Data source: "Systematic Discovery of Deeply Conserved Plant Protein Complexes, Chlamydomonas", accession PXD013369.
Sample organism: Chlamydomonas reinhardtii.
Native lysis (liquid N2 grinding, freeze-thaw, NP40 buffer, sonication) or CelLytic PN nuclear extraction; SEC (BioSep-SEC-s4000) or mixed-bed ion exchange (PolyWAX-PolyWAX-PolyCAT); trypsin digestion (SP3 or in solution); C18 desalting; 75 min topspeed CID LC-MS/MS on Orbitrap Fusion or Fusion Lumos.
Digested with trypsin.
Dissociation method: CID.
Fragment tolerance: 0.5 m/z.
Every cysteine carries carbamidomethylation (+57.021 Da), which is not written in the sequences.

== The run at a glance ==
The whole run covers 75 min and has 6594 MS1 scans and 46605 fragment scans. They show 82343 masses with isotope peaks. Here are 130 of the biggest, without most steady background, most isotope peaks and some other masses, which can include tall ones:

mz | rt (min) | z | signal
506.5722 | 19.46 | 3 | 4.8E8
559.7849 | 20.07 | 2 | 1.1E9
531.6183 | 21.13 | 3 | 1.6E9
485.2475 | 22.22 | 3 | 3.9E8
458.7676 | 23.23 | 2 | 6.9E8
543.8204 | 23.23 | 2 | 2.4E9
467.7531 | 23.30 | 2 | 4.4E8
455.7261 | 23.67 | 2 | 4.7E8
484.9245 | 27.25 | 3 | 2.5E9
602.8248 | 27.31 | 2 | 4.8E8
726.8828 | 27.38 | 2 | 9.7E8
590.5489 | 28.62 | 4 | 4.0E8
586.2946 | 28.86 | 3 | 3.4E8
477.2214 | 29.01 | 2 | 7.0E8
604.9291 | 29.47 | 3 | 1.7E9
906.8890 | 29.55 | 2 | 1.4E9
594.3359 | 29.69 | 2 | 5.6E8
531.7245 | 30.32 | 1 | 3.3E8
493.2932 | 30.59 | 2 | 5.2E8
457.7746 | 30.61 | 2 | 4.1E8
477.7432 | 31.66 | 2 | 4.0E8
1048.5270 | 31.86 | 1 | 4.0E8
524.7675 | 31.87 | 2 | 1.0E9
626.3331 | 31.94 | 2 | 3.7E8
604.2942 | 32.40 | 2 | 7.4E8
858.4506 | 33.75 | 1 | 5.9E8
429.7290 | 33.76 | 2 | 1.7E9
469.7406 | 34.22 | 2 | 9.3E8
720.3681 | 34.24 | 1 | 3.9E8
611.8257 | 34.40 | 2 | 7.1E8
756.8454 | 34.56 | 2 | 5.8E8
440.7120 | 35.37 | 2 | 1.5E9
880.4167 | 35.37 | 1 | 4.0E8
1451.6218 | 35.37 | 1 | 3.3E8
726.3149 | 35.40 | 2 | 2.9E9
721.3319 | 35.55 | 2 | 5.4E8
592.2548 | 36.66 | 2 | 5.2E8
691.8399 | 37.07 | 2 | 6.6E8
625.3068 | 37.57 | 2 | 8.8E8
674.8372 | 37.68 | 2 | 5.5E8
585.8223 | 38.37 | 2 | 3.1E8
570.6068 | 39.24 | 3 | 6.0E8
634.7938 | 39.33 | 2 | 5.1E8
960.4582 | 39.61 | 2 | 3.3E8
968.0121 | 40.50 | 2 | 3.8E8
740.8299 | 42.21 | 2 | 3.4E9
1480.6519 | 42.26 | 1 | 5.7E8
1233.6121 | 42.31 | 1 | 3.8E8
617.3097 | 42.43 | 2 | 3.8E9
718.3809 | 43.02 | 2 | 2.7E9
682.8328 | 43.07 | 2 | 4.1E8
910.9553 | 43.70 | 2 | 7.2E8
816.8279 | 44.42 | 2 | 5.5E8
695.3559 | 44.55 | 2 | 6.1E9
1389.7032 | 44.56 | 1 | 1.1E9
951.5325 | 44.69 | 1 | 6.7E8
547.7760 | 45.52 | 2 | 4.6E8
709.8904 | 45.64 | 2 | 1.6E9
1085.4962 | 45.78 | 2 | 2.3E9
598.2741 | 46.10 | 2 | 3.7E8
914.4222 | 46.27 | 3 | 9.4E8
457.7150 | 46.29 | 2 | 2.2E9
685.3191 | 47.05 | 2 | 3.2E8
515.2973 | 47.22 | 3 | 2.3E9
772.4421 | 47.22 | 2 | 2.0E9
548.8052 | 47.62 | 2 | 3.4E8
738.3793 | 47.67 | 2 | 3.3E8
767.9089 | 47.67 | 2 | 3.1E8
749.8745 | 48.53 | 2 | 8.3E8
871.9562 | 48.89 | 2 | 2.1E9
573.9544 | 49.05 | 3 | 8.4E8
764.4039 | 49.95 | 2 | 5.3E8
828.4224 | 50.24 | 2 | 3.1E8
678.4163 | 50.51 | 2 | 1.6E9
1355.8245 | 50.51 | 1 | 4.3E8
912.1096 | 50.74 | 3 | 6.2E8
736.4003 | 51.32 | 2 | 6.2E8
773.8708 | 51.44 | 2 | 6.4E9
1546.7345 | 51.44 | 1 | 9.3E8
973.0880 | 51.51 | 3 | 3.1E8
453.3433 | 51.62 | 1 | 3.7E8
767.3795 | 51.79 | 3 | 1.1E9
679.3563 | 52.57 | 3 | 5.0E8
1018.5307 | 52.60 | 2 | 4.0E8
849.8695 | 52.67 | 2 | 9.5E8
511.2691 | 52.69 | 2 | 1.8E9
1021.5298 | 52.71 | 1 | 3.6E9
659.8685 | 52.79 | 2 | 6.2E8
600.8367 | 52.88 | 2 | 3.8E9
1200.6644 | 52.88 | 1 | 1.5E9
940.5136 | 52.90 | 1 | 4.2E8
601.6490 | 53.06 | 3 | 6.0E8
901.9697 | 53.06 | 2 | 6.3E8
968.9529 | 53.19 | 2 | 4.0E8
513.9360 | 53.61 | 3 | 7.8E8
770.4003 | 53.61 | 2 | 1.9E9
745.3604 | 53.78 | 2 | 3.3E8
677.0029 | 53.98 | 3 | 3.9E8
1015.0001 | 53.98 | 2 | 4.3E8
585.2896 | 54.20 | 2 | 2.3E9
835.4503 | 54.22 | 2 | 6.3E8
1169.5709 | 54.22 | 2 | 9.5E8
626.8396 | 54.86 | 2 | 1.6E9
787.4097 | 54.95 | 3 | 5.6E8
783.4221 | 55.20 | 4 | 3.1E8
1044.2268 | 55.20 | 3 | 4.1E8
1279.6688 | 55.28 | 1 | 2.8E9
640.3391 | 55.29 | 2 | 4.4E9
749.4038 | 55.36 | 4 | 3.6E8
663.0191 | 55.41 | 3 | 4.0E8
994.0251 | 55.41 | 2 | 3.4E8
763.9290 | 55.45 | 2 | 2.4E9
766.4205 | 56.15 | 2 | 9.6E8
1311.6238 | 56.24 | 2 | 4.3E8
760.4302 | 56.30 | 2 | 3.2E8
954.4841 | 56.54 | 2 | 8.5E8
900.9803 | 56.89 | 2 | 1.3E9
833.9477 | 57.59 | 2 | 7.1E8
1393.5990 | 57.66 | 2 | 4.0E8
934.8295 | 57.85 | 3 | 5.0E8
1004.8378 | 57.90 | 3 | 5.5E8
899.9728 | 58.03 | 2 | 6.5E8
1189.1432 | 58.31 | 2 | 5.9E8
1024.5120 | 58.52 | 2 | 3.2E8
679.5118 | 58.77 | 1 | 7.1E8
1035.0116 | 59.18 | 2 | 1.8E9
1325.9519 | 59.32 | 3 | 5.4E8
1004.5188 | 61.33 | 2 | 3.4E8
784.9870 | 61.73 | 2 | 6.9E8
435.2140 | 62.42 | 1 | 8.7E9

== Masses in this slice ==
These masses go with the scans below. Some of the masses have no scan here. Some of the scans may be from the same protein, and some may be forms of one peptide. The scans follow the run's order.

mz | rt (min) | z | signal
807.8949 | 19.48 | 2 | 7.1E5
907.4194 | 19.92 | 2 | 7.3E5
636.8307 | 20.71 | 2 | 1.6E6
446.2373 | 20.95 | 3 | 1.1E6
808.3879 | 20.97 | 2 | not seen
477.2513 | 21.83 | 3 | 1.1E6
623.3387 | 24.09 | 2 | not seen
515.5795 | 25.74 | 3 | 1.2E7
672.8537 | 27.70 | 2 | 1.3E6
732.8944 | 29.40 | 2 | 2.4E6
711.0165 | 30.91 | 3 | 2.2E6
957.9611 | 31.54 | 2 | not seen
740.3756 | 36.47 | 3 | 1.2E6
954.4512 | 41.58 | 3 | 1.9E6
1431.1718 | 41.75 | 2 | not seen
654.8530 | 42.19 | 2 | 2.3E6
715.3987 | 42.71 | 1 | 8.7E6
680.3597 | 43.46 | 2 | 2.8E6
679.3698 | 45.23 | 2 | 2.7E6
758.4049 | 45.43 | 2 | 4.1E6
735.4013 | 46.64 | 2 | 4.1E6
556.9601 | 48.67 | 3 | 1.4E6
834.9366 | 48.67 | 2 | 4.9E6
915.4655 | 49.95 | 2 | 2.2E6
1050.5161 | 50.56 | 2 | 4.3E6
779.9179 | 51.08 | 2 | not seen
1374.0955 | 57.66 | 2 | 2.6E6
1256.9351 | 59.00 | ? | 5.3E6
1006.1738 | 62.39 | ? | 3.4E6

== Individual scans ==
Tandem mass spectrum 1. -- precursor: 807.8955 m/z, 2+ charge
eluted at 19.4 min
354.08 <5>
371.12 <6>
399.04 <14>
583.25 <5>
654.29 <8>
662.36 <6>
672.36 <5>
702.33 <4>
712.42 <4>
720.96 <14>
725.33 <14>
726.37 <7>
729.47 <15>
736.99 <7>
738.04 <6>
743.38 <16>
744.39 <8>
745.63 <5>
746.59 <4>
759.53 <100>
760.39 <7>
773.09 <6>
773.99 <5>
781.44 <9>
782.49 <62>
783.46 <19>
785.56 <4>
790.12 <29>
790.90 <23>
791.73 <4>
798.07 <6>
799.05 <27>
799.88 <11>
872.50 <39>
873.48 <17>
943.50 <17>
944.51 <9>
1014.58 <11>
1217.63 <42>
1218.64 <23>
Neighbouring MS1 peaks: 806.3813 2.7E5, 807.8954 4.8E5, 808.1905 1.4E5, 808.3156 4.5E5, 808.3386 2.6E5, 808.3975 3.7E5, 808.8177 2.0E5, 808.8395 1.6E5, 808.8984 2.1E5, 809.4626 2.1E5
Plausible peptides:
  AAGGADGTAAPIANGTSGR, fairly confident
Protein: RNA cytidine acetyltransferase (CHLRE_03g192850v5, A0A2K3DYI2)
Fragment assignments: y9 at 872.50; prec-H2O(2+) at 799.05; y9 isotope at 873.48; y10 at 943.50; b10 at 743.38; b10-H2O at 725.33; y11 at 1014.58; y10 isotope at 944.51; b10 isotope at 744.39; b9-H2O at 654.29; b10-H2O isotope at 726.37; y17(2+) at 736.99; y7 at 662.36; b9 at 672.36; b8-H2O at 583.25

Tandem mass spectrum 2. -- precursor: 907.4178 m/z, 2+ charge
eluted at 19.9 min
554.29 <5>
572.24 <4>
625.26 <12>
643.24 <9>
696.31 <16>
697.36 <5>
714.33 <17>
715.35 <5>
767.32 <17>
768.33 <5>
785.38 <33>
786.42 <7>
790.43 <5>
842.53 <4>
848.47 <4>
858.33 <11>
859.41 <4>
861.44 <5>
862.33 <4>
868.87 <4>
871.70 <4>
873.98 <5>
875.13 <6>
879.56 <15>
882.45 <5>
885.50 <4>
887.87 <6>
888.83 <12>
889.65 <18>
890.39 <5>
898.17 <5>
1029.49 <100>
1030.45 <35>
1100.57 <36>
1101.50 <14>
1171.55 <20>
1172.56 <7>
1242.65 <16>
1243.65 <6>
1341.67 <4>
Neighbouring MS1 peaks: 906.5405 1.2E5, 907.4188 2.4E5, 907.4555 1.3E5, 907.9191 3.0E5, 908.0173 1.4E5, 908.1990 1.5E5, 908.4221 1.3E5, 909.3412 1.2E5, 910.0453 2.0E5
Plausible peptides:
  EAAAASAAAAPAADGEEQGR, fairly confident
Protein: GRIP domain-containing protein (CHLRE_09g398808v5, A0A2K3DEU8)
Fragment assignments: y10 at 1029.49; y11 at 1100.57; y10 isotope at 1030.45; b10 at 785.38; y12 at 1171.55; b10-H2O at 767.32; b9 at 714.33; b9-H2O at 696.31; y13 at 1242.65; y11 isotope at 1101.50; b8-H2O at 625.26; b8 at 643.24; y12 isotope at 1172.56; b10 isotope at 786.42; y13 isotope at 1243.65; y7 at 790.43; b7-H2O at 554.29; b10-H2O isotope at 768.33; y8 at 861.44; b9-H2O isotope at 697.36; b11 at 882.45; b9 isotope at 715.35; b7 at 572.24

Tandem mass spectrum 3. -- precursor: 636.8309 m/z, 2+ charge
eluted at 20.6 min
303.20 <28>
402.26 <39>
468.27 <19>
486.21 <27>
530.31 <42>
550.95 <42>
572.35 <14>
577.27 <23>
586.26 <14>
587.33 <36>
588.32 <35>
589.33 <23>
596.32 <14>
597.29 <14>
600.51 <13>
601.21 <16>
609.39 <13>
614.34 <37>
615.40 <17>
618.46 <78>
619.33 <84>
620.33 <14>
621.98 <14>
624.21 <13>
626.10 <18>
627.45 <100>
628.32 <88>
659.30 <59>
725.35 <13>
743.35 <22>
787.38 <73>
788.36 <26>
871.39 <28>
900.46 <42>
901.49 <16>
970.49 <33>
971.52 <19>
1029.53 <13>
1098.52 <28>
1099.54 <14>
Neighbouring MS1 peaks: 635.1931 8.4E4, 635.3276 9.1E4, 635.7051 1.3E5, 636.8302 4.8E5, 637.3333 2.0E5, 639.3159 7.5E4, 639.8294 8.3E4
Plausible peptides:
  ATAELQEQVQR, confident
Protein: GRIP domain-containing protein (CHLRE_09g398808v5, A0A2K3DEU8)
Fragment assignments: y6 at 787.38; y5 at 659.30; y9(2+) at 550.95; y4 at 530.31; y7 at 900.46; y3 at 402.26; b6 at 614.34; b9 at 970.49; b10 at 1098.52; y2 at 303.20; b8 at 871.39; b5 at 486.21; y6 isotope at 788.36; b7 at 743.35; b9 isotope at 971.52; b5-H2O at 468.27; b6 isotope at 615.40; y10(2+) at 601.21; y7 isotope at 901.49; b6-NH3 at 597.29; b6-H2O at 596.32; b10 isotope at 1099.54; a6 at 586.26; y8 at 1029.53; b7-H2O at 725.35

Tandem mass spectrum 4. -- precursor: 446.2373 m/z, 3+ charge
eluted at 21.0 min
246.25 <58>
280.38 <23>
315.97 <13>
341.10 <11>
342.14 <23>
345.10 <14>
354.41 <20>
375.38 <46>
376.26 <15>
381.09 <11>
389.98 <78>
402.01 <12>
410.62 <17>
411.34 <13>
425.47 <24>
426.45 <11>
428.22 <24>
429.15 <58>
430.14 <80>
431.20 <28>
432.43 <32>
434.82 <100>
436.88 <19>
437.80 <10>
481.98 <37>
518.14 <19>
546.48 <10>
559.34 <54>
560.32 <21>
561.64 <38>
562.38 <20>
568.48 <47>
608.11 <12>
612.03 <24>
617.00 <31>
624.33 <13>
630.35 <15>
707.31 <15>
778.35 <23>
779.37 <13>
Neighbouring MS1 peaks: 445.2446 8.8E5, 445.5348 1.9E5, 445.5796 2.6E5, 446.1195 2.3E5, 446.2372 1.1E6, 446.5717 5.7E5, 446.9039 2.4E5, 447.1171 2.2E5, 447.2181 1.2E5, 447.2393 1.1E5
Plausible peptides:
  AQHAAEVALAEAR, confident
Protein: GRIP domain-containing protein (CHLRE_09g398808v5, A0A2K3DEU8)
Fragment assignments: y8(2+) at 430.14; b8(2+) at 389.98; y2 at 246.25; y5 at 559.34; y3 at 375.38; b10(2+) at 481.98; y4-H2O at 428.22; b8 at 778.35; y5(2+) at 280.38; y5 isotope at 560.32; b7(2+) at 354.41; y6 at 630.35; y3 isotope at 376.26; b7 at 707.31; y6(2+) at 315.97; b8 isotope at 779.37; b11(2+) at 546.48

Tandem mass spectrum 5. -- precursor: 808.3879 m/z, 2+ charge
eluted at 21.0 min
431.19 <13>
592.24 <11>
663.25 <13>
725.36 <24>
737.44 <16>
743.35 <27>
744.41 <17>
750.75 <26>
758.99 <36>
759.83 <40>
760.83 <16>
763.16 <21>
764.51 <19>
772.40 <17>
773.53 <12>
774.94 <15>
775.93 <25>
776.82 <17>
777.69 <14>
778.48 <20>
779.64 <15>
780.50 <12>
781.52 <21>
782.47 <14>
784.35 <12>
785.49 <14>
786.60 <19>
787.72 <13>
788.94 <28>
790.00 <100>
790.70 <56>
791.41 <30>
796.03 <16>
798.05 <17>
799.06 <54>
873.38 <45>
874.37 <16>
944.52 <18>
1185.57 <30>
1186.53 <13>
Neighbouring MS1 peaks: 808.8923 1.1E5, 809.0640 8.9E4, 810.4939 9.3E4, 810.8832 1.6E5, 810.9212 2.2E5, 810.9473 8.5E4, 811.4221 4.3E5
Plausible peptides:
  AAGGADGTAAPIAN(deam)GTSGR, leaning
Protein: RNA cytidine acetyltransferase (CHLRE_03g192850v5, A0A2K3DYI2), if the peptide is right
Fragment assignments: prec-H2O(2+) at 799.06; y9 at 873.38; b10 at 743.35; b10-H2O at 725.36; y10 at 944.52; y17(2+) at 737.44; y9 isotope at 874.37; y7 at 663.25; y6 at 592.24

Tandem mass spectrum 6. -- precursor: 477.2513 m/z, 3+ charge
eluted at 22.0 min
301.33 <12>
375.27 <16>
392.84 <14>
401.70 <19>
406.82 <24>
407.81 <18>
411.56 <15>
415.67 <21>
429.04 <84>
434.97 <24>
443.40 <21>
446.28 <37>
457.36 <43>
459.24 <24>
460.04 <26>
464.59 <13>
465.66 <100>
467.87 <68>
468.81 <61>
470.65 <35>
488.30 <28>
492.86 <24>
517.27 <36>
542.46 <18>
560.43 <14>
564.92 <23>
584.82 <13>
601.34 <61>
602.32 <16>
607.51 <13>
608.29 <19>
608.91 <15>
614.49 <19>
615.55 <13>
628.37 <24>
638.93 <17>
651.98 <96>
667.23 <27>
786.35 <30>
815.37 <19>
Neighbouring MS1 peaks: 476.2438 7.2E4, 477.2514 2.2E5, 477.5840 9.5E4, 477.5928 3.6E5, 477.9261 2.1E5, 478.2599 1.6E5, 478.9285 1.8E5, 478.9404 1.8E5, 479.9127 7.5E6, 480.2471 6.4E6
Plausible peptides:
  AQEREEAVAALSR, confident
Protein: GRIP domain-containing protein (CHLRE_09g398808v5, A0A2K3DEU8)
Fragment assignments: b8(2+) at 457.36; y4 at 446.28; y5 at 517.27; b12(2+) at 628.37; b9(2+) at 492.86; b5 at 614.49; y3 at 375.27; b11(2+) at 584.82

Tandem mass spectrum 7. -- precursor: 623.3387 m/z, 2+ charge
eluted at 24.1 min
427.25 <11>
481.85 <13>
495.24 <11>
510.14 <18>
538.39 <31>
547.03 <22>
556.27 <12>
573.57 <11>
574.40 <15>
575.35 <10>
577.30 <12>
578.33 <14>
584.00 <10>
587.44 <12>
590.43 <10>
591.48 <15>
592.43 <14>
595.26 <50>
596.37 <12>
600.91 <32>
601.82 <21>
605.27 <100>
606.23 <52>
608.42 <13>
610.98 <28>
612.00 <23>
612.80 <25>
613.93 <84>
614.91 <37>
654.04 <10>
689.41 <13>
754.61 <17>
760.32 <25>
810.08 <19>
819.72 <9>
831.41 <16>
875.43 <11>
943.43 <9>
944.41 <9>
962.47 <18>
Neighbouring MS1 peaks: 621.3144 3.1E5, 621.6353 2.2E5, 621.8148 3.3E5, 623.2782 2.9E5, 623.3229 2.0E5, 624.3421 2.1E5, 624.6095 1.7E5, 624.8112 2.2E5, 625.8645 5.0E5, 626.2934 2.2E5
Plausible peptides:
  GLLSDKEAEVGK, confident
Protein: GRIP domain-containing protein (CHLRE_09g398808v5, A0A2K3DEU8)
Fragment assignments: prec-H2O(2+) at 613.93; y11(2+) at 595.26; y10(2+) at 538.39; y7 at 760.32; y9 at 962.47; y9(2+) at 481.85; y8 at 875.43; b9 at 943.43

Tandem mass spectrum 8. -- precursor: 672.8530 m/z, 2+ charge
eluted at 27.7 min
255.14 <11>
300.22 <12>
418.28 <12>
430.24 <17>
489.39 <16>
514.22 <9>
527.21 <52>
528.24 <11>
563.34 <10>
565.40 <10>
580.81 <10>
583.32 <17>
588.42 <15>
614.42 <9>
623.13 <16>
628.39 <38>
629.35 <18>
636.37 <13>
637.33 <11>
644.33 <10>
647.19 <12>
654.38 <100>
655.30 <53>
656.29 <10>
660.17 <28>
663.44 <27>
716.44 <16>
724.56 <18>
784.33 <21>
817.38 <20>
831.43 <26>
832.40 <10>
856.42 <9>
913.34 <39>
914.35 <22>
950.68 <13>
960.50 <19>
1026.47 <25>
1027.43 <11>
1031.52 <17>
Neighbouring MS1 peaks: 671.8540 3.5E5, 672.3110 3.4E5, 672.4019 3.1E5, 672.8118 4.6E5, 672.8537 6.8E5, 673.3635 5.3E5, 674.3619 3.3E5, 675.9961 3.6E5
Plausible peptides:
  LAEAEDGAVATVAK, confident
Protein: GRIP domain-containing protein (CHLRE_09g398808v5, A0A2K3DEU8)
Fragment assignments: y9 at 831.43; y10 at 960.50; y11 at 1031.52; y8 at 716.44; y5 at 489.39; y6 at 588.42; y4 at 418.28; y3-NH3 at 300.22; y12(2+) at 580.81; y9 isotope at 832.40; b9 at 856.42; b5 at 514.22

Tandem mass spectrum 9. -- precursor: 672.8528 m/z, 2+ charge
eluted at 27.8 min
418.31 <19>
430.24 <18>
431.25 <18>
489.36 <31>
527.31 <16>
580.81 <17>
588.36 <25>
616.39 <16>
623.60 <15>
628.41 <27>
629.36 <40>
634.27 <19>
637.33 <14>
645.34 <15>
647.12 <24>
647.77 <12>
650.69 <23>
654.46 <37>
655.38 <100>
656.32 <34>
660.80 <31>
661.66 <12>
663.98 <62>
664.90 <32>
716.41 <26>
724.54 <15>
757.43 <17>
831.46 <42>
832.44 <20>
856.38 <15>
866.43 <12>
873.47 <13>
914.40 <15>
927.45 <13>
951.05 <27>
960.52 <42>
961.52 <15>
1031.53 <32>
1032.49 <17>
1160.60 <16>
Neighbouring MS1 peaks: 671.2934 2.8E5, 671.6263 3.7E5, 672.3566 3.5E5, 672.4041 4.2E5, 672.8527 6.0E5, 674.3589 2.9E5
Same precursor as scan 8 and at about the same time. Recurring here: scan 8's y4, y5, y6, y8, y9, y10, y11 and y12(2+).
Plausible peptides:
  LAEAEDGAVATVAK, confident
Protein: GRIP domain-containing protein (CHLRE_09g398808v5, A0A2K3DEU8)
Fragment assignments: prec-H2O(2+) at 663.98; y9 at 831.46; y10 at 960.52; b6 at 629.36; y11 at 1031.53; y5 at 489.36; y8 at 716.41; y6 at 588.36; y9 isotope at 832.44; y4 at 418.31; b8 at 757.43; y12(2+) at 580.81; y11 isotope at 1032.49; y13(2+) at 616.39; y12 at 1160.60; y10 isotope at 961.52; b9 at 856.38; b10 at 927.45

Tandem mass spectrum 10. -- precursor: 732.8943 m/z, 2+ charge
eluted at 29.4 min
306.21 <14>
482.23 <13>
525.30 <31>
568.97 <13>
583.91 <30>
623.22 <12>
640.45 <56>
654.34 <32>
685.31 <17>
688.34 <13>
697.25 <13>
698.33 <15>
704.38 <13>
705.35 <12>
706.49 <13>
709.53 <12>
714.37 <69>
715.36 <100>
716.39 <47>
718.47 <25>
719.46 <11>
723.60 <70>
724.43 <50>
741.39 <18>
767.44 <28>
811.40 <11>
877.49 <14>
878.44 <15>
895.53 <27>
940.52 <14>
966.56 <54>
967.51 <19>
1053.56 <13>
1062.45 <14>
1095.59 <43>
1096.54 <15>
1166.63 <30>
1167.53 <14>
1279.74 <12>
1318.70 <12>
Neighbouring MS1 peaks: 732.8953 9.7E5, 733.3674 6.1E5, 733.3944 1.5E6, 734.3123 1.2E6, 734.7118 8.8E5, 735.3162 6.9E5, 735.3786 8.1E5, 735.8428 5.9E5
Plausible peptides:
  GQLAEAQLELQHK, confident
Protein: GRIP domain-containing protein (CHLRE_09g398808v5, A0A2K3DEU8)
Fragment assignments: prec-H2O(2+) at 723.60; y11(2+) at 640.45; y8 at 966.56; y9 at 1095.59; y5 at 654.34; y4 at 525.30; y10(2+) at 583.91; y10 at 1166.63; y6 at 767.44; y7 at 895.53; y8 isotope at 967.51; y9 isotope at 1096.54; y7-NH3 at 878.44; b7 at 698.33; b9 at 940.52; y10 isotope at 1167.53; y7-H2O at 877.49; b10 at 1053.56; b5-NH3 at 482.23; y12(2+) at 704.38; b12 at 1318.70; y11 at 1279.74; b8 at 811.40

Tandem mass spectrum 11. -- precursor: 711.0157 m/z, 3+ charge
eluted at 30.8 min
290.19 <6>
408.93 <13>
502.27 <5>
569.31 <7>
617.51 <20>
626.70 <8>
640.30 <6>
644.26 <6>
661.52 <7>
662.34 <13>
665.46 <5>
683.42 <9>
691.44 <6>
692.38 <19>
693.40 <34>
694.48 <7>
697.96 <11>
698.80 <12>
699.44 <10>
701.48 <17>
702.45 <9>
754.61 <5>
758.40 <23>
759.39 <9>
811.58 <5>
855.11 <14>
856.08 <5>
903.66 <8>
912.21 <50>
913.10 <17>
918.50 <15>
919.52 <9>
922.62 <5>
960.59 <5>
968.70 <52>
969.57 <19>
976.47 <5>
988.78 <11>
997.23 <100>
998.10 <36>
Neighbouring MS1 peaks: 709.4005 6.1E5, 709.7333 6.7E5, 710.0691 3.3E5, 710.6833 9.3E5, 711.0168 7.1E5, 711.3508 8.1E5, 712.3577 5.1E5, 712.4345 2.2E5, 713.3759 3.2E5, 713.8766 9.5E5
Plausible peptides:
  HGLNSNLGFSATDREENIR picked at isotope +1, fairly confident
Protein: Adenylyl-sulfate kinase (EZY13, A2PZC4)
Fragment assignments: y18(2+) at 997.23; y17(2+) at 968.70; y16(2+) at 912.21; y15(2+) at 855.11; y6(2+) at 408.93; y12(2+) at 697.96; b3-H2O at 290.19; y14(2+) at 811.58; y13(2+) at 754.61

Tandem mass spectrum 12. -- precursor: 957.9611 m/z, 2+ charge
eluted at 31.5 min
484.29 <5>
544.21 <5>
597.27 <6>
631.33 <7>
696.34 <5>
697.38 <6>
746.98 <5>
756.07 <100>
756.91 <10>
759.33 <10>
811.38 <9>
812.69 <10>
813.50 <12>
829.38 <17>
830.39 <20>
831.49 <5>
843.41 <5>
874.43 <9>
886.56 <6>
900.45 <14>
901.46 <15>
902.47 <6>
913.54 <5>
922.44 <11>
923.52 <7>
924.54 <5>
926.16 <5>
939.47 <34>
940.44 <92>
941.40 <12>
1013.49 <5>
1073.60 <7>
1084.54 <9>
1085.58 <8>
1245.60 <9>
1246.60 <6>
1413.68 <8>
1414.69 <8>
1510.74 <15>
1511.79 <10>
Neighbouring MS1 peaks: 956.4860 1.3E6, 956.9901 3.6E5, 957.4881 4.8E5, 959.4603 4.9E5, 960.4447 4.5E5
Plausible peptides:
  AAFNPPAGDTAAAGASGPGASR picked at isotope +1, confident
Protein: GRIP domain-containing protein (CHLRE_09g398808v5, A0A2K3DEU8)
Fragment assignments: y18(2+) at 756.07; y10 at 830.39; y11 at 901.46; y18 at 1510.74; y18 isotope at 1511.79; y9 at 759.33; y15 at 1245.60; b12 at 1084.54; y17 isotope at 1414.69; y17 at 1413.68; b12 isotope at 1085.58; y7 at 631.33; y13 at 1073.60; y20(2+) at 886.56; y15 isotope at 1246.60; y11 isotope at 902.47; y18-H2O(2+) at 746.98; b11 at 1013.49; y10 isotope at 831.49; y6 at 544.21; b5-NH3 at 484.29

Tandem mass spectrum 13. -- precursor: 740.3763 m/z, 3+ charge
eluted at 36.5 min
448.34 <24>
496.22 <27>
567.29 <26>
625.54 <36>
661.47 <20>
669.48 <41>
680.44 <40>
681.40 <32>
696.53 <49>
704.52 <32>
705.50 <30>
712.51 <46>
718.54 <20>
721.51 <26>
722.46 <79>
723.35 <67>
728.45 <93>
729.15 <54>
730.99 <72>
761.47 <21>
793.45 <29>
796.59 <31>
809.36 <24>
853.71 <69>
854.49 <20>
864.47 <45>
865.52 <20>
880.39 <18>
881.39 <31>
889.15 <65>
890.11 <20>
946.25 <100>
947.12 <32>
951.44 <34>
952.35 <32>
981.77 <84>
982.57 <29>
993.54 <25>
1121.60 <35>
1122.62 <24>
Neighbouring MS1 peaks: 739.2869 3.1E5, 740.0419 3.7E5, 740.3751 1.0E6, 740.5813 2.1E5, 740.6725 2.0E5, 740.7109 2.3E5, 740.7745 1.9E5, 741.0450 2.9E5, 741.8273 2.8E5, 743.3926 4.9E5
Plausible peptides:
  QQANANAEAAKQEALLQEYK picked at isotope +1, confident
Protein: GRIP domain-containing protein (CHLRE_09g398808v5, A0A2K3DEU8)
Fragment assignments: y17(2+) at 946.25; y18(2+) at 981.77; y15(2+) at 853.71; y16(2+) at 889.15; y12(2+) at 696.53; y7 at 864.47; y5 at 680.44; y10(2+) at 625.54; y9 at 1121.60; y14(2+) at 796.59; y6 at 793.45; b5-NH3 at 496.22; y4 at 567.29; y8 at 993.54; y9 isotope at 1122.62; b8-H2O at 809.36; y7 isotope at 865.52

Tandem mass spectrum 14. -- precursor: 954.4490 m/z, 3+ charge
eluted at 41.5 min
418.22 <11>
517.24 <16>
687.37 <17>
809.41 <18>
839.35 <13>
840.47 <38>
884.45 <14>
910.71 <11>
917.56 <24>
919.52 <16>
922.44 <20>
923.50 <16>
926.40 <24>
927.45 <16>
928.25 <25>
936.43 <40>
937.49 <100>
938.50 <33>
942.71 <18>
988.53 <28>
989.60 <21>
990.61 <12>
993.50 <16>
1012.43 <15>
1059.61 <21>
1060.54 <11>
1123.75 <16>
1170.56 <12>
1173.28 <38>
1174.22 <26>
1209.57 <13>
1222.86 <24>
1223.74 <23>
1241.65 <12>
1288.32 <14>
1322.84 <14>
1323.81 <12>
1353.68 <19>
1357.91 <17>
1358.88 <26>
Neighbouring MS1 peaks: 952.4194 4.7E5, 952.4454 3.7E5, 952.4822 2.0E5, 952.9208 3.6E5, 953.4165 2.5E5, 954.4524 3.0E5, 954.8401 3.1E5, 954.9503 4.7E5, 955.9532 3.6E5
Plausible peptides:
  QQLEEQQQSAADGSSSQAATEAVVEAAK, fairly confident
Protein: GRIP domain-containing protein (CHLRE_09g398808v5, A0A2K3DEU8)
Fragment assignments: b18(2+) at 937.49; b23(2+) at 1173.28; y10 at 988.53; y9 at 917.56; b24(2+) at 1222.86; y11 at 1059.61; y7 at 687.37; y5 at 517.24; b22(2+) at 1123.75; b8 at 1012.43; b7 at 884.45; b26(2+) at 1322.84; b10 at 1170.56; b11 at 1241.65; y11 isotope at 1060.54; y4 at 418.22

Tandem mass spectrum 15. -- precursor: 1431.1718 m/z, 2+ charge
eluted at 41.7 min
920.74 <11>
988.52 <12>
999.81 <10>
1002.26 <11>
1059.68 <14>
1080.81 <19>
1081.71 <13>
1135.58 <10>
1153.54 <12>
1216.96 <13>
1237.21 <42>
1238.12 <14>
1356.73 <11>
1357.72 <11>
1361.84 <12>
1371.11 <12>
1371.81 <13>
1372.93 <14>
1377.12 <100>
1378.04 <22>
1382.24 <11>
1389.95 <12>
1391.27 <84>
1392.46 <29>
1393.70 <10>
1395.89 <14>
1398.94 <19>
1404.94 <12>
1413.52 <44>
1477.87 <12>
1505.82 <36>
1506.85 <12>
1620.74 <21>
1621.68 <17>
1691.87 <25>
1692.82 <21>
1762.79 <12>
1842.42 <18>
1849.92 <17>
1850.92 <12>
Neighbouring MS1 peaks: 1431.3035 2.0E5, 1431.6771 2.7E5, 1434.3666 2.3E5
Plausible peptides:
  QQLEEQQQSAADGSSSQAATEAVVEAAK, fairly confident
Protein: GRIP domain-containing protein (CHLRE_09g398808v5, A0A2K3DEU8)
Fragment assignments: b13 at 1413.52; y16 at 1505.82; y18 at 1691.87; y17 at 1620.74; y18 isotope at 1692.82; y17 isotope at 1621.68; y20 at 1849.92; y11 at 1059.68; b10-NH3 at 1153.54; y10 at 988.52; y20 isotope at 1850.92; y16 isotope at 1506.85; y19 at 1762.79; y14 at 1361.84; b12 isotope at 1357.72; b12 at 1356.73

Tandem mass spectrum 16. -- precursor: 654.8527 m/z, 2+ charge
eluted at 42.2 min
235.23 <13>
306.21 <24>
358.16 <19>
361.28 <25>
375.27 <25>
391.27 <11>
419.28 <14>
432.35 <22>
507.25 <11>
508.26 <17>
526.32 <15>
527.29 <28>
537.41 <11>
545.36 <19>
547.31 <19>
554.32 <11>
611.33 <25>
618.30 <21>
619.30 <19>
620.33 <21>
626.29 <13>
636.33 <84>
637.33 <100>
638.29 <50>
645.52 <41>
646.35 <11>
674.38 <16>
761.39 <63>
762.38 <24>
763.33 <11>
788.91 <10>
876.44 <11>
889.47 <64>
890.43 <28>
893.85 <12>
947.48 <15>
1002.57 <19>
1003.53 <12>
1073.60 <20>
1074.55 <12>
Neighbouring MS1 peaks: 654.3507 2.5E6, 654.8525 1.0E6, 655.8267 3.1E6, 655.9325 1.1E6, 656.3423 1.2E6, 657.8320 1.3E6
Plausible peptides:
  YAALQSELASVR picked at isotope +1, confident
Protein: GRIP domain-containing protein (CHLRE_09g398808v5, A0A2K3DEU8)
Fragment assignments: y8 at 889.47; y7 at 761.39; prec-H2O(2+) at 645.52; y8 isotope at 890.43; y3 at 361.28; y7 isotope at 762.38; b3 at 306.21; y4 at 432.35; y10 at 1073.60; y5 at 545.36; y9 at 1002.57; b5 at 547.31; y6 at 674.38; b9 at 947.48; b4 at 419.28; b2 at 235.23; y9 isotope at 1003.53; y10 isotope at 1074.55; y10(2+) at 537.41; a4 at 391.27; b8 at 876.44

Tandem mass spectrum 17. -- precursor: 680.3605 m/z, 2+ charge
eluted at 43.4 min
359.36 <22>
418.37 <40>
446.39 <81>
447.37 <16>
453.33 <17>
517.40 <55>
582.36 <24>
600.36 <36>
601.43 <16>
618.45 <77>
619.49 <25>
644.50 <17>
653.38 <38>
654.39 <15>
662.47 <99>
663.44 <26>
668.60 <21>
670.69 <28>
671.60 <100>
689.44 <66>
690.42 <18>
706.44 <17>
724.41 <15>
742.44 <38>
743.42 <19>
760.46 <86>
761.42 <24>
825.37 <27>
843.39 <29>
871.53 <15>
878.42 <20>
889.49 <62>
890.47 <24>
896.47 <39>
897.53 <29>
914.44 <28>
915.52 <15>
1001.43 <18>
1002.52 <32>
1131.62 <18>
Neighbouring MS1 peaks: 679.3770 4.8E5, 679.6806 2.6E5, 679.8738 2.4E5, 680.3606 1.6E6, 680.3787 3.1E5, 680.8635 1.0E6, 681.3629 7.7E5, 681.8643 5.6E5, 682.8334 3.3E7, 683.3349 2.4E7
Plausible peptides:
  EVELEAATASLAR, confident
Protein: GRIP domain-containing protein (CHLRE_09g398808v5, A0A2K3DEU8)
Fragment assignments: prec-H2O(2+) at 671.60; y8 at 760.46; y4 at 446.39; y6 at 618.45; y7 at 689.44; y9 at 889.49; y5 at 517.40; b9-H2O at 896.47; b6-H2O at 653.38; b7 at 742.44; b5 at 600.36; y10 at 1002.52; b8 at 843.39; b9 at 914.44; b8-H2O at 825.37; y6 isotope at 619.49; y9 isotope at 890.47; y8 isotope at 761.42; b5-H2O at 582.36; y3 at 359.36; y7 isotope at 690.42; y11 at 1131.62; b10 at 1001.43; b4-H2O at 453.33; y4 isotope at 447.37; b6-H2O isotope at 654.39; b9 isotope at 915.52; b7-H2O at 724.41; y9-H2O at 871.53

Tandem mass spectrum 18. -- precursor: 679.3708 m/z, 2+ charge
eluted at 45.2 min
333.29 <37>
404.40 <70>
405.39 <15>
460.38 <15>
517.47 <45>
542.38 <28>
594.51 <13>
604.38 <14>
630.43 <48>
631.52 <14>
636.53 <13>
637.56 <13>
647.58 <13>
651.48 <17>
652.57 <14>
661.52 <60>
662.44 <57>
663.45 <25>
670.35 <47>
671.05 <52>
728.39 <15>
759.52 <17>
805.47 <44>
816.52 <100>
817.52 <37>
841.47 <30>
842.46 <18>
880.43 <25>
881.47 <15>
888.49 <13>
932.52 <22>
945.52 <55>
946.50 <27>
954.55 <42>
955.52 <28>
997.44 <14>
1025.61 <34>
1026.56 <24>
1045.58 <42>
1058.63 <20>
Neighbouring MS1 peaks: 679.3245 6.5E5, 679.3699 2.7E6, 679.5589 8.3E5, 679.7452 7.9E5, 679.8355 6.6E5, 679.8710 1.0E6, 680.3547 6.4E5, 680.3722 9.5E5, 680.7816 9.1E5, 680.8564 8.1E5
Plausible peptides:
  VAELEGELIASAR, confident
Protein: GRIP domain-containing protein (CHLRE_09g398808v5, A0A2K3DEU8)
Fragment assignments: y8 at 816.52; y4 at 404.40; y9 at 945.52; y6 at 630.43; prec-H2O(2+) at 670.35; y5 at 517.47; b9 at 954.55; y3 at 333.29; y8 isotope at 817.52; b10 at 1025.61; b8 at 841.47; b5 at 542.38; b9 isotope at 955.52; y9 isotope at 946.50; b10 isotope at 1026.56; y10 at 1058.63; b8 isotope at 842.46; y7 at 759.52; b7 at 728.39; y4 isotope at 405.39; y6 isotope at 631.52; y11(2+) at 594.51

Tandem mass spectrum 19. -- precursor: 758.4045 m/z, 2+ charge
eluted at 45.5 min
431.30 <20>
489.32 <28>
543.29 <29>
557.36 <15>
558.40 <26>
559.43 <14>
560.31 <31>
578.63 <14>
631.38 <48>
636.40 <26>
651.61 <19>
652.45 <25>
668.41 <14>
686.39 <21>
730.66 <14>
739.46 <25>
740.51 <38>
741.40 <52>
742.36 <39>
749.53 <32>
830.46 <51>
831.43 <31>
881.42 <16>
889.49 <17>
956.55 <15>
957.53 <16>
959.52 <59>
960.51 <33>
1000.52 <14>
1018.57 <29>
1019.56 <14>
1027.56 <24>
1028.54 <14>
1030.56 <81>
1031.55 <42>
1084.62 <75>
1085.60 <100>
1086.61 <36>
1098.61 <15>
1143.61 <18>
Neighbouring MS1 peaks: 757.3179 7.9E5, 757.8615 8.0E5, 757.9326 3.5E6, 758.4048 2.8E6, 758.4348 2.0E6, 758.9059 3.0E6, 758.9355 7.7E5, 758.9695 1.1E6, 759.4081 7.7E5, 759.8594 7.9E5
Plausible peptides:
  LTSALAEAQAAAEAAK, confident
Protein: GRIP domain-containing protein (CHLRE_09g398808v5, A0A2K3DEU8)
Fragment assignments: y11 at 1030.56; y10 at 959.52; y9 at 830.46; y7 at 631.38; y11 isotope at 1031.55; y10 isotope at 960.51; prec-H2O(2+) at 749.53; y9 isotope at 831.43; y6 at 560.31; y6-NH3 at 543.29; y5 at 489.32; b8-H2O at 739.46; b11 at 1027.56; b7 at 686.39; y14(2+) at 651.61; y12 at 1143.61; b6 at 557.36; b10 at 956.55; b12 at 1098.61; b7-H2O at 668.41; b11 isotope at 1028.54

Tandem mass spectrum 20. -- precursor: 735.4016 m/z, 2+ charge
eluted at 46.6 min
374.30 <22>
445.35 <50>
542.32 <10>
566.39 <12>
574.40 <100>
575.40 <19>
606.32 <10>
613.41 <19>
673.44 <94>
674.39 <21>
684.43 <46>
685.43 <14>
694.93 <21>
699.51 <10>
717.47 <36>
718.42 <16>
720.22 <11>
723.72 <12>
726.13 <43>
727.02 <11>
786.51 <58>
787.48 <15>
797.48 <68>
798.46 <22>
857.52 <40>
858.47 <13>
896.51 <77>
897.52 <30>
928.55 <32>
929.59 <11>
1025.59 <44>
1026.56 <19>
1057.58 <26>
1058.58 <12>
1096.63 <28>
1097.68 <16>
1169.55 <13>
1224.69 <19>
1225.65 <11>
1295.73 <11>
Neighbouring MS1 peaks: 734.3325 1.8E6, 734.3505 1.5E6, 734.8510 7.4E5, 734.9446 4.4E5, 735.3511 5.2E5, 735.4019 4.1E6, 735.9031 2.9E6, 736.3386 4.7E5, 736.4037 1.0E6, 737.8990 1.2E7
Plausible peptides:
  LAEVEAALVEAQAR, confident
Protein: GRIP domain-containing protein (CHLRE_09g398808v5, A0A2K3DEU8)
Fragment assignments: y5 at 574.40; y6 at 673.44; b9 at 896.51; b8 at 797.48; y7 at 786.51; y4 at 445.35; b7 at 684.43; b10 at 1025.59; prec-H2O(2+) at 726.13; y8 at 857.52; y9 at 928.55; b9 isotope at 897.52; b11 at 1096.63; y10 at 1057.58; b8 isotope at 798.46; y3 at 374.30; y6 isotope at 674.39; b6 at 613.41; b12 at 1224.69; y5 isotope at 575.40; b10 isotope at 1026.56; b11 isotope at 1097.68; y7 isotope at 787.48; b7 isotope at 685.43; y8 isotope at 858.47; y10 isotope at 1058.58; y9 isotope at 929.59; b13 at 1295.73; b12 isotope at 1225.65; b5 at 542.32

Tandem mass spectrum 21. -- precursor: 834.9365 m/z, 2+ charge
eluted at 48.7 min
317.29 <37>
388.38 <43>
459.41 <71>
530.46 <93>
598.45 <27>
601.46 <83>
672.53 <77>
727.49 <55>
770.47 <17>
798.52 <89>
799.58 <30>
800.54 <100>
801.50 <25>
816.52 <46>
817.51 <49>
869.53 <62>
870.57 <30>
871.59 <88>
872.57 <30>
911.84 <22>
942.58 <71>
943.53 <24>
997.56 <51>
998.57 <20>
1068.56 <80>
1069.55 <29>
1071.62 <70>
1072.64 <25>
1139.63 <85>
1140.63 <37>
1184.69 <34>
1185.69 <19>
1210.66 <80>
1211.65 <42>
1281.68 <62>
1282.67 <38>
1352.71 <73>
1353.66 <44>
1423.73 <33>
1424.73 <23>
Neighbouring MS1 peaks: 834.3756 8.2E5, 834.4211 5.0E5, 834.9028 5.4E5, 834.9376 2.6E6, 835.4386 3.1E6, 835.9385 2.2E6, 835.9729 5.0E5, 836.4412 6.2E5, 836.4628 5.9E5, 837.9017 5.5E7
Plausible peptides:
  AAAAAELEAAQAAAAAAAR, confident
Protein: GRIP domain-containing protein (CHLRE_09g398808v5, A0A2K3DEU8)
Fragment assignments: y9 at 800.54; y6 at 530.46; b9 at 798.52; y10 at 871.59; b13 at 1139.63; y7 at 601.46; b12 at 1068.56; b14 at 1210.66; y8 at 672.53; b16 at 1352.71; y5 at 459.41; y11 at 942.58; y12 at 1071.62; b15 at 1281.68; b10 at 869.53; b8 at 727.49; b11 at 997.56; b16 isotope at 1353.66; y4 at 388.38; b14 isotope at 1211.65; b15 isotope at 1282.67; b13 isotope at 1140.63; y3 at 317.29; y13 at 1184.69; b17 at 1423.73; b9 isotope at 799.58; y10 isotope at 872.57; b10 isotope at 870.57; b12 isotope at 1069.55; b7 at 598.45; y9 isotope at 801.50; y12 isotope at 1072.64; y11 isotope at 943.53; b17 isotope at 1424.73; b11 isotope at 998.57; y13 isotope at 1185.69; a9 at 770.47

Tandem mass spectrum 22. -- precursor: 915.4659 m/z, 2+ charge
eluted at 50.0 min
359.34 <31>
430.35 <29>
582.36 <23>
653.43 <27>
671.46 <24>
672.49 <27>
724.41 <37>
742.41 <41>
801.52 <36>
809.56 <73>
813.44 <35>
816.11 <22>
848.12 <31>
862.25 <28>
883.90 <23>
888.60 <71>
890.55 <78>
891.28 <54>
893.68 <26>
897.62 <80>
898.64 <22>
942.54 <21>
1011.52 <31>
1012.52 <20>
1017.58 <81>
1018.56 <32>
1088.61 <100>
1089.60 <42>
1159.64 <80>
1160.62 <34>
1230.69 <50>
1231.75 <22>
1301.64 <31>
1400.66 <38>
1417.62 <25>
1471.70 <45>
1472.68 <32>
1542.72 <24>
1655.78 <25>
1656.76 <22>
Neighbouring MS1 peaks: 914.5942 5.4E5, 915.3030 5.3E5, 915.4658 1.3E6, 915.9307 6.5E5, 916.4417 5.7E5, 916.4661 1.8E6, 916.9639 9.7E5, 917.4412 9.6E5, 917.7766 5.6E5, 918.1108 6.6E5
Plausible peptides:
  EVAASAAAAAESEELAALR, confident
Protein: GRIP domain-containing protein (CHLRE_09g398808v5, A0A2K3DEU8)
Fragment assignments: y10 at 1088.61; y9 at 1017.58; y11 at 1159.64; y8 at 888.60; y12 at 1230.69; b16 at 1471.70; y10 isotope at 1089.60; b9 at 742.41; b15 at 1400.66; b9-H2O at 724.41; y7 at 801.52; b10 at 813.44; y11 isotope at 1160.62; y9 isotope at 1018.56; b16 isotope at 1472.68; b12-H2O at 1011.52; y3 at 359.34; y13 at 1301.64; y4 at 430.35; y6 at 672.49; b8-H2O at 653.43; b18 at 1655.78; b17 at 1542.72; b8 at 671.46; b7-H2O at 582.36; y12 isotope at 1231.75; b18 isotope at 1656.76; b11 at 942.54; b12-H2O isotope at 1012.52

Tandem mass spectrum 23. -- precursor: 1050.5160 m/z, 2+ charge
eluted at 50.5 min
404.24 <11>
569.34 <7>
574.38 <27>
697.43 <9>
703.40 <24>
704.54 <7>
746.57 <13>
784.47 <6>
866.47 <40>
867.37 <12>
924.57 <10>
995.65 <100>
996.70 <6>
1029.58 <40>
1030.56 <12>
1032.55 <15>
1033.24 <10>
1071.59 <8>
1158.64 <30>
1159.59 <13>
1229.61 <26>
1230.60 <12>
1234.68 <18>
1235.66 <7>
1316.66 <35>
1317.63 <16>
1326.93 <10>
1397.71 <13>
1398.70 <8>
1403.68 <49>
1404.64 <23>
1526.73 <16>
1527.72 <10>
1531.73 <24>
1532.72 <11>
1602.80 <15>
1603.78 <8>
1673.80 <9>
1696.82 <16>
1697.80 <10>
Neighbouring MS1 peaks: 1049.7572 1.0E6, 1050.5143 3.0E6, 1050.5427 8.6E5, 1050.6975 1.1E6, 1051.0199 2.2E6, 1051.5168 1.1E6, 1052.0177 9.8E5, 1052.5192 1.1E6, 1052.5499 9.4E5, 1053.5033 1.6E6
Plausible peptides:
  LALEAAQSSAEYYEGLTQR, confident
Protein: GRIP domain-containing protein (CHLRE_09g398808v5, A0A2K3DEU8)
Fragment assignments: y12 at 1403.68; y8 at 1029.58; y7 at 866.47; y11 at 1316.66; y9 at 1158.64; y5 at 574.38; y10 at 1229.61; y6 at 703.40; y13 at 1531.73; y12 isotope at 1404.64; b12 at 1234.68; b14 at 1526.73; b16 at 1696.82; y11 isotope at 1317.63; y14 at 1602.80; b13 at 1397.71; y9 isotope at 1159.59; y7 isotope at 867.37; y8 isotope at 1030.56; y10 isotope at 1230.60; y3 at 404.24; y13 isotope at 1532.72; b16 isotope at 1697.80; b14 isotope at 1527.72; b10-H2O at 924.57; b7 at 697.43; y15 at 1673.80; b11 at 1071.59; b13 isotope at 1398.70; y14 isotope at 1603.78; y6 isotope at 704.54; b12 isotope at 1235.66; b6 at 569.34; b8 at 784.47

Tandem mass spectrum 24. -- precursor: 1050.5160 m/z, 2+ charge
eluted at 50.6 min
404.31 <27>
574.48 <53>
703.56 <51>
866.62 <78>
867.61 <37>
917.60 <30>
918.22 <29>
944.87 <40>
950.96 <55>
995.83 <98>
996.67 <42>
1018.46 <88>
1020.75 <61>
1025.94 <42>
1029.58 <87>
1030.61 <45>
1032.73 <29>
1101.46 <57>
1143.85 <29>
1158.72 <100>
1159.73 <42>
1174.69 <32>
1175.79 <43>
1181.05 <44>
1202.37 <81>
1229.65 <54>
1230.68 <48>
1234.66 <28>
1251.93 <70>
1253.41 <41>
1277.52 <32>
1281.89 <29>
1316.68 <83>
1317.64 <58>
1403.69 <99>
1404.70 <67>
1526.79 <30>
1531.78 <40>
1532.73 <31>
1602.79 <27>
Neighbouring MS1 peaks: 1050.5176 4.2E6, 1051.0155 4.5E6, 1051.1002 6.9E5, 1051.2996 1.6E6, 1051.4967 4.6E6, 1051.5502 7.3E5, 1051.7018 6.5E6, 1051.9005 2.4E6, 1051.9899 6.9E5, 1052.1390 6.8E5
Same precursor as scan 23 and at about the same time. Shared peaks include that scan's y7, y8, y9, y10, y11, y12, y13 and y14.
Plausible peptides:
  LALEAAQSSAEYYEGLTQR, confident
Protein: GRIP domain-containing protein (CHLRE_09g398808v5, A0A2K3DEU8)
Fragment assignments: y9 at 1158.72; y12 at 1403.69; y8 at 1029.58; y11 at 1316.68; y7 at 866.62; y12 isotope at 1404.70; y11 isotope at 1317.64; y10 at 1229.65; y5 at 574.48; y6 at 703.56; y10 isotope at 1230.68; y8 isotope at 1030.61; y9 isotope at 1159.73; y13 at 1531.78; y7 isotope at 867.61; y13 isotope at 1532.73; b14 at 1526.79; b12 at 1234.66; y14 at 1602.79; y3 at 404.31

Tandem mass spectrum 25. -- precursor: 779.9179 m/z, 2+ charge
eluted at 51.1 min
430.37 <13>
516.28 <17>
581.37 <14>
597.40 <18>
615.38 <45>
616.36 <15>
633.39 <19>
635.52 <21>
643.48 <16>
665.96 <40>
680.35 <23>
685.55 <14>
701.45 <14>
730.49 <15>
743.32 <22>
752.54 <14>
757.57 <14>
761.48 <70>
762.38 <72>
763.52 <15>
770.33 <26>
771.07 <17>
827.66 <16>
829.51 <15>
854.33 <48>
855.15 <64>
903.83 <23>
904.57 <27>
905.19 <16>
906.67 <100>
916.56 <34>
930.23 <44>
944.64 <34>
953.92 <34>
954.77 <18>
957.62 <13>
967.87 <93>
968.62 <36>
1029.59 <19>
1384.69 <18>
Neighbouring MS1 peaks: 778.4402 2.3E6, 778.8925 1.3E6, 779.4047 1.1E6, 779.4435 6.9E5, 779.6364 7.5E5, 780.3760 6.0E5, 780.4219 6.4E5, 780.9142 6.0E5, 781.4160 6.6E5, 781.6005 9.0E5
Plausible peptides:
  VELGMLSQQLEGVR, fairly confident
Protein: GRIP domain-containing protein (CHLRE_09g398808v5, A0A2K3DEU8)
Fragment assignments: a6 at 615.38; y12(2+) at 665.96; y8 at 916.56; y9 at 1029.59; b13 at 1384.69; prec-H2O(2+) at 771.07; b6 at 643.48; b7 at 730.49; y7 at 829.51; y6 at 701.45

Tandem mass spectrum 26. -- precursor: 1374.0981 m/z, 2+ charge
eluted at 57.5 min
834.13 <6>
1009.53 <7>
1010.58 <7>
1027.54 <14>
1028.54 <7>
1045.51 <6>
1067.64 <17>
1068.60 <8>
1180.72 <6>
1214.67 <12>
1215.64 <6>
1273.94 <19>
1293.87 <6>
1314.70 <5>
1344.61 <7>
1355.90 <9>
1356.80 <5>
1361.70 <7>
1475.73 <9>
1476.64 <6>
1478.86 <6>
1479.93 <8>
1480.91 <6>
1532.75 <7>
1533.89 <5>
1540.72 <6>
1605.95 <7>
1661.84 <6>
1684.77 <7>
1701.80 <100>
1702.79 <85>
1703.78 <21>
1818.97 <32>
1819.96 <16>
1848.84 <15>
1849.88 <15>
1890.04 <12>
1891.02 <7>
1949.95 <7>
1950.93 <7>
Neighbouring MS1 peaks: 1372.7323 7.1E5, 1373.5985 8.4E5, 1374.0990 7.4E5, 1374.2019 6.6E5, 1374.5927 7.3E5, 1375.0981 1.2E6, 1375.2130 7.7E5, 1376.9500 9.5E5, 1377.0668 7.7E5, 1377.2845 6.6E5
Plausible peptides:
  TVYDGTCTFPENFFGCEELAFNK picked at isotope +1, fairly confident
Protein: Photosystem I reaction center subunit N, chloroplastic (psaN, Q9AXJ2)
Fragment assignments: y14 at 1701.80; y14 isotope at 1702.79; y21(2+) at 1273.94; y9 at 1067.64; y15 isotope at 1849.88; y15 at 1848.84; b9-H2O at 1027.54; y10 at 1214.67; y12 at 1475.73; y9 isotope at 1068.60; y14-NH3 at 1684.77; y16 isotope at 1950.93; y11 at 1361.70; b9-H2O isotope at 1028.54; y16 at 1949.95; y11-NH3 at 1344.61; b13 at 1532.75; b9 at 1045.51; y10 isotope at 1215.64; b14-H2O at 1661.84; y12 isotope at 1476.64; b13 isotope at 1533.89

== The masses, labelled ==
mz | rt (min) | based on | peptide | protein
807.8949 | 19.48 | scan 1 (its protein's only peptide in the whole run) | AAGGADGTAAPIANGTSGR | RNA cytidine acetyltransferase (A0A2K3DYI2) (rests on one peptide)
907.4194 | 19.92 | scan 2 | EAAAASAAAAPAADGEEQGR | GRIP domain-containing protein (A0A2K3DEU8)
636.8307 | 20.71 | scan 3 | ATAELQEQVQR | GRIP domain-containing protein (A0A2K3DEU8)
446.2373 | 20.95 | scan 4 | AQHAAEVALAEAR | GRIP domain-containing protein (A0A2K3DEU8)
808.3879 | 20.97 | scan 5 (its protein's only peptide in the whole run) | AAGGADGTAAPIAN(deam)GTSGR (uncertain) | RNA cytidine acetyltransferase (A0A2K3DYI2), if the peptide is right (rests on one peptide)
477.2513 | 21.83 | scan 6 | AQEREEAVAALSR | GRIP domain-containing protein (A0A2K3DEU8)
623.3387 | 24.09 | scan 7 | GLLSDKEAEVGK | GRIP domain-containing protein (A0A2K3DEU8)
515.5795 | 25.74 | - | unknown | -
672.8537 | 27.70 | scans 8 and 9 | LAEAEDGAVATVAK | GRIP domain-containing protein (A0A2K3DEU8)
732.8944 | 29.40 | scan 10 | GQLAEAQLELQHK | GRIP domain-containing protein (A0A2K3DEU8)
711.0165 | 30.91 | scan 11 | HGLNSNLGFSATDREENIR picked at isotope +1 | EZY13
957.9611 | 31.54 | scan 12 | AAFNPPAGDTAAAGASGPGASR picked at isotope +1 | GRIP domain-containing protein (A0A2K3DEU8)
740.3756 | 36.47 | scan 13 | QQANANAEAAKQEALLQEYK picked at isotope +1 | GRIP domain-containing protein (A0A2K3DEU8)
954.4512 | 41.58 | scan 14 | QQLEEQQQSAADGSSSQAATEAVVEAAK | GRIP domain-containing protein (A0A2K3DEU8)
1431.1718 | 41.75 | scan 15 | QQLEEQQQSAADGSSSQAATEAVVEAAK | GRIP domain-containing protein (A0A2K3DEU8)
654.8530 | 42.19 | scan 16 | YAALQSELASVR picked at isotope +1 | GRIP domain-containing protein (A0A2K3DEU8)
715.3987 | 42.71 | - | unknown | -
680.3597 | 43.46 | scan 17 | EVELEAATASLAR | GRIP domain-containing protein (A0A2K3DEU8)
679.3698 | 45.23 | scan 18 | VAELEGELIASAR | GRIP domain-containing protein (A0A2K3DEU8)
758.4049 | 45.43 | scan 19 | LTSALAEAQAAAEAAK | GRIP domain-containing protein (A0A2K3DEU8)
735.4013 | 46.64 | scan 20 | LAEVEAALVEAQAR | GRIP domain-containing protein (A0A2K3DEU8)
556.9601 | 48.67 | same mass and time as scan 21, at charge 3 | AAAAAELEAAQAAAAAAAR | GRIP domain-containing protein (A0A2K3DEU8)
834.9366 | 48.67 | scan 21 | AAAAAELEAAQAAAAAAAR | GRIP domain-containing protein (A0A2K3DEU8)
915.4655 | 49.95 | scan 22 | EVAASAAAAAESEELAALR | GRIP domain-containing protein (A0A2K3DEU8)
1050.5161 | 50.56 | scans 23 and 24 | LALEAAQSSAEYYEGLTQR | GRIP domain-containing protein (A0A2K3DEU8)
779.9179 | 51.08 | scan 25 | VELGMLSQQLEGVR | GRIP domain-containing protein (A0A2K3DEU8)
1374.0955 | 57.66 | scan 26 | TVYDGTCTFPENFFGCEELAFNK picked at isotope +1 | psaN
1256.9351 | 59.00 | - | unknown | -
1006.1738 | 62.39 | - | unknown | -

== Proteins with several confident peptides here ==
- Scans 2, 3, 4, 6, 7, 8, 9, 10, 12, 13, 14, 15, 16, 17, 18, 19, 20, 21, 22, 23, 24 and 25: 19 peptides of GRIP domain-containing protein (CHLRE_09g398808v5, A0A2K3DEU8). These scans cover residues 360-372, 374-387, 406-419, 536-548, 590-602, 721-748, 774-801, 884-914, 1067-1085, 1114-1133, 1176-1188, 1263-1275, 1287-1300, 1333-1351, 1388-1406, 1449-1460 and 1552-1573 of its 1872 residues.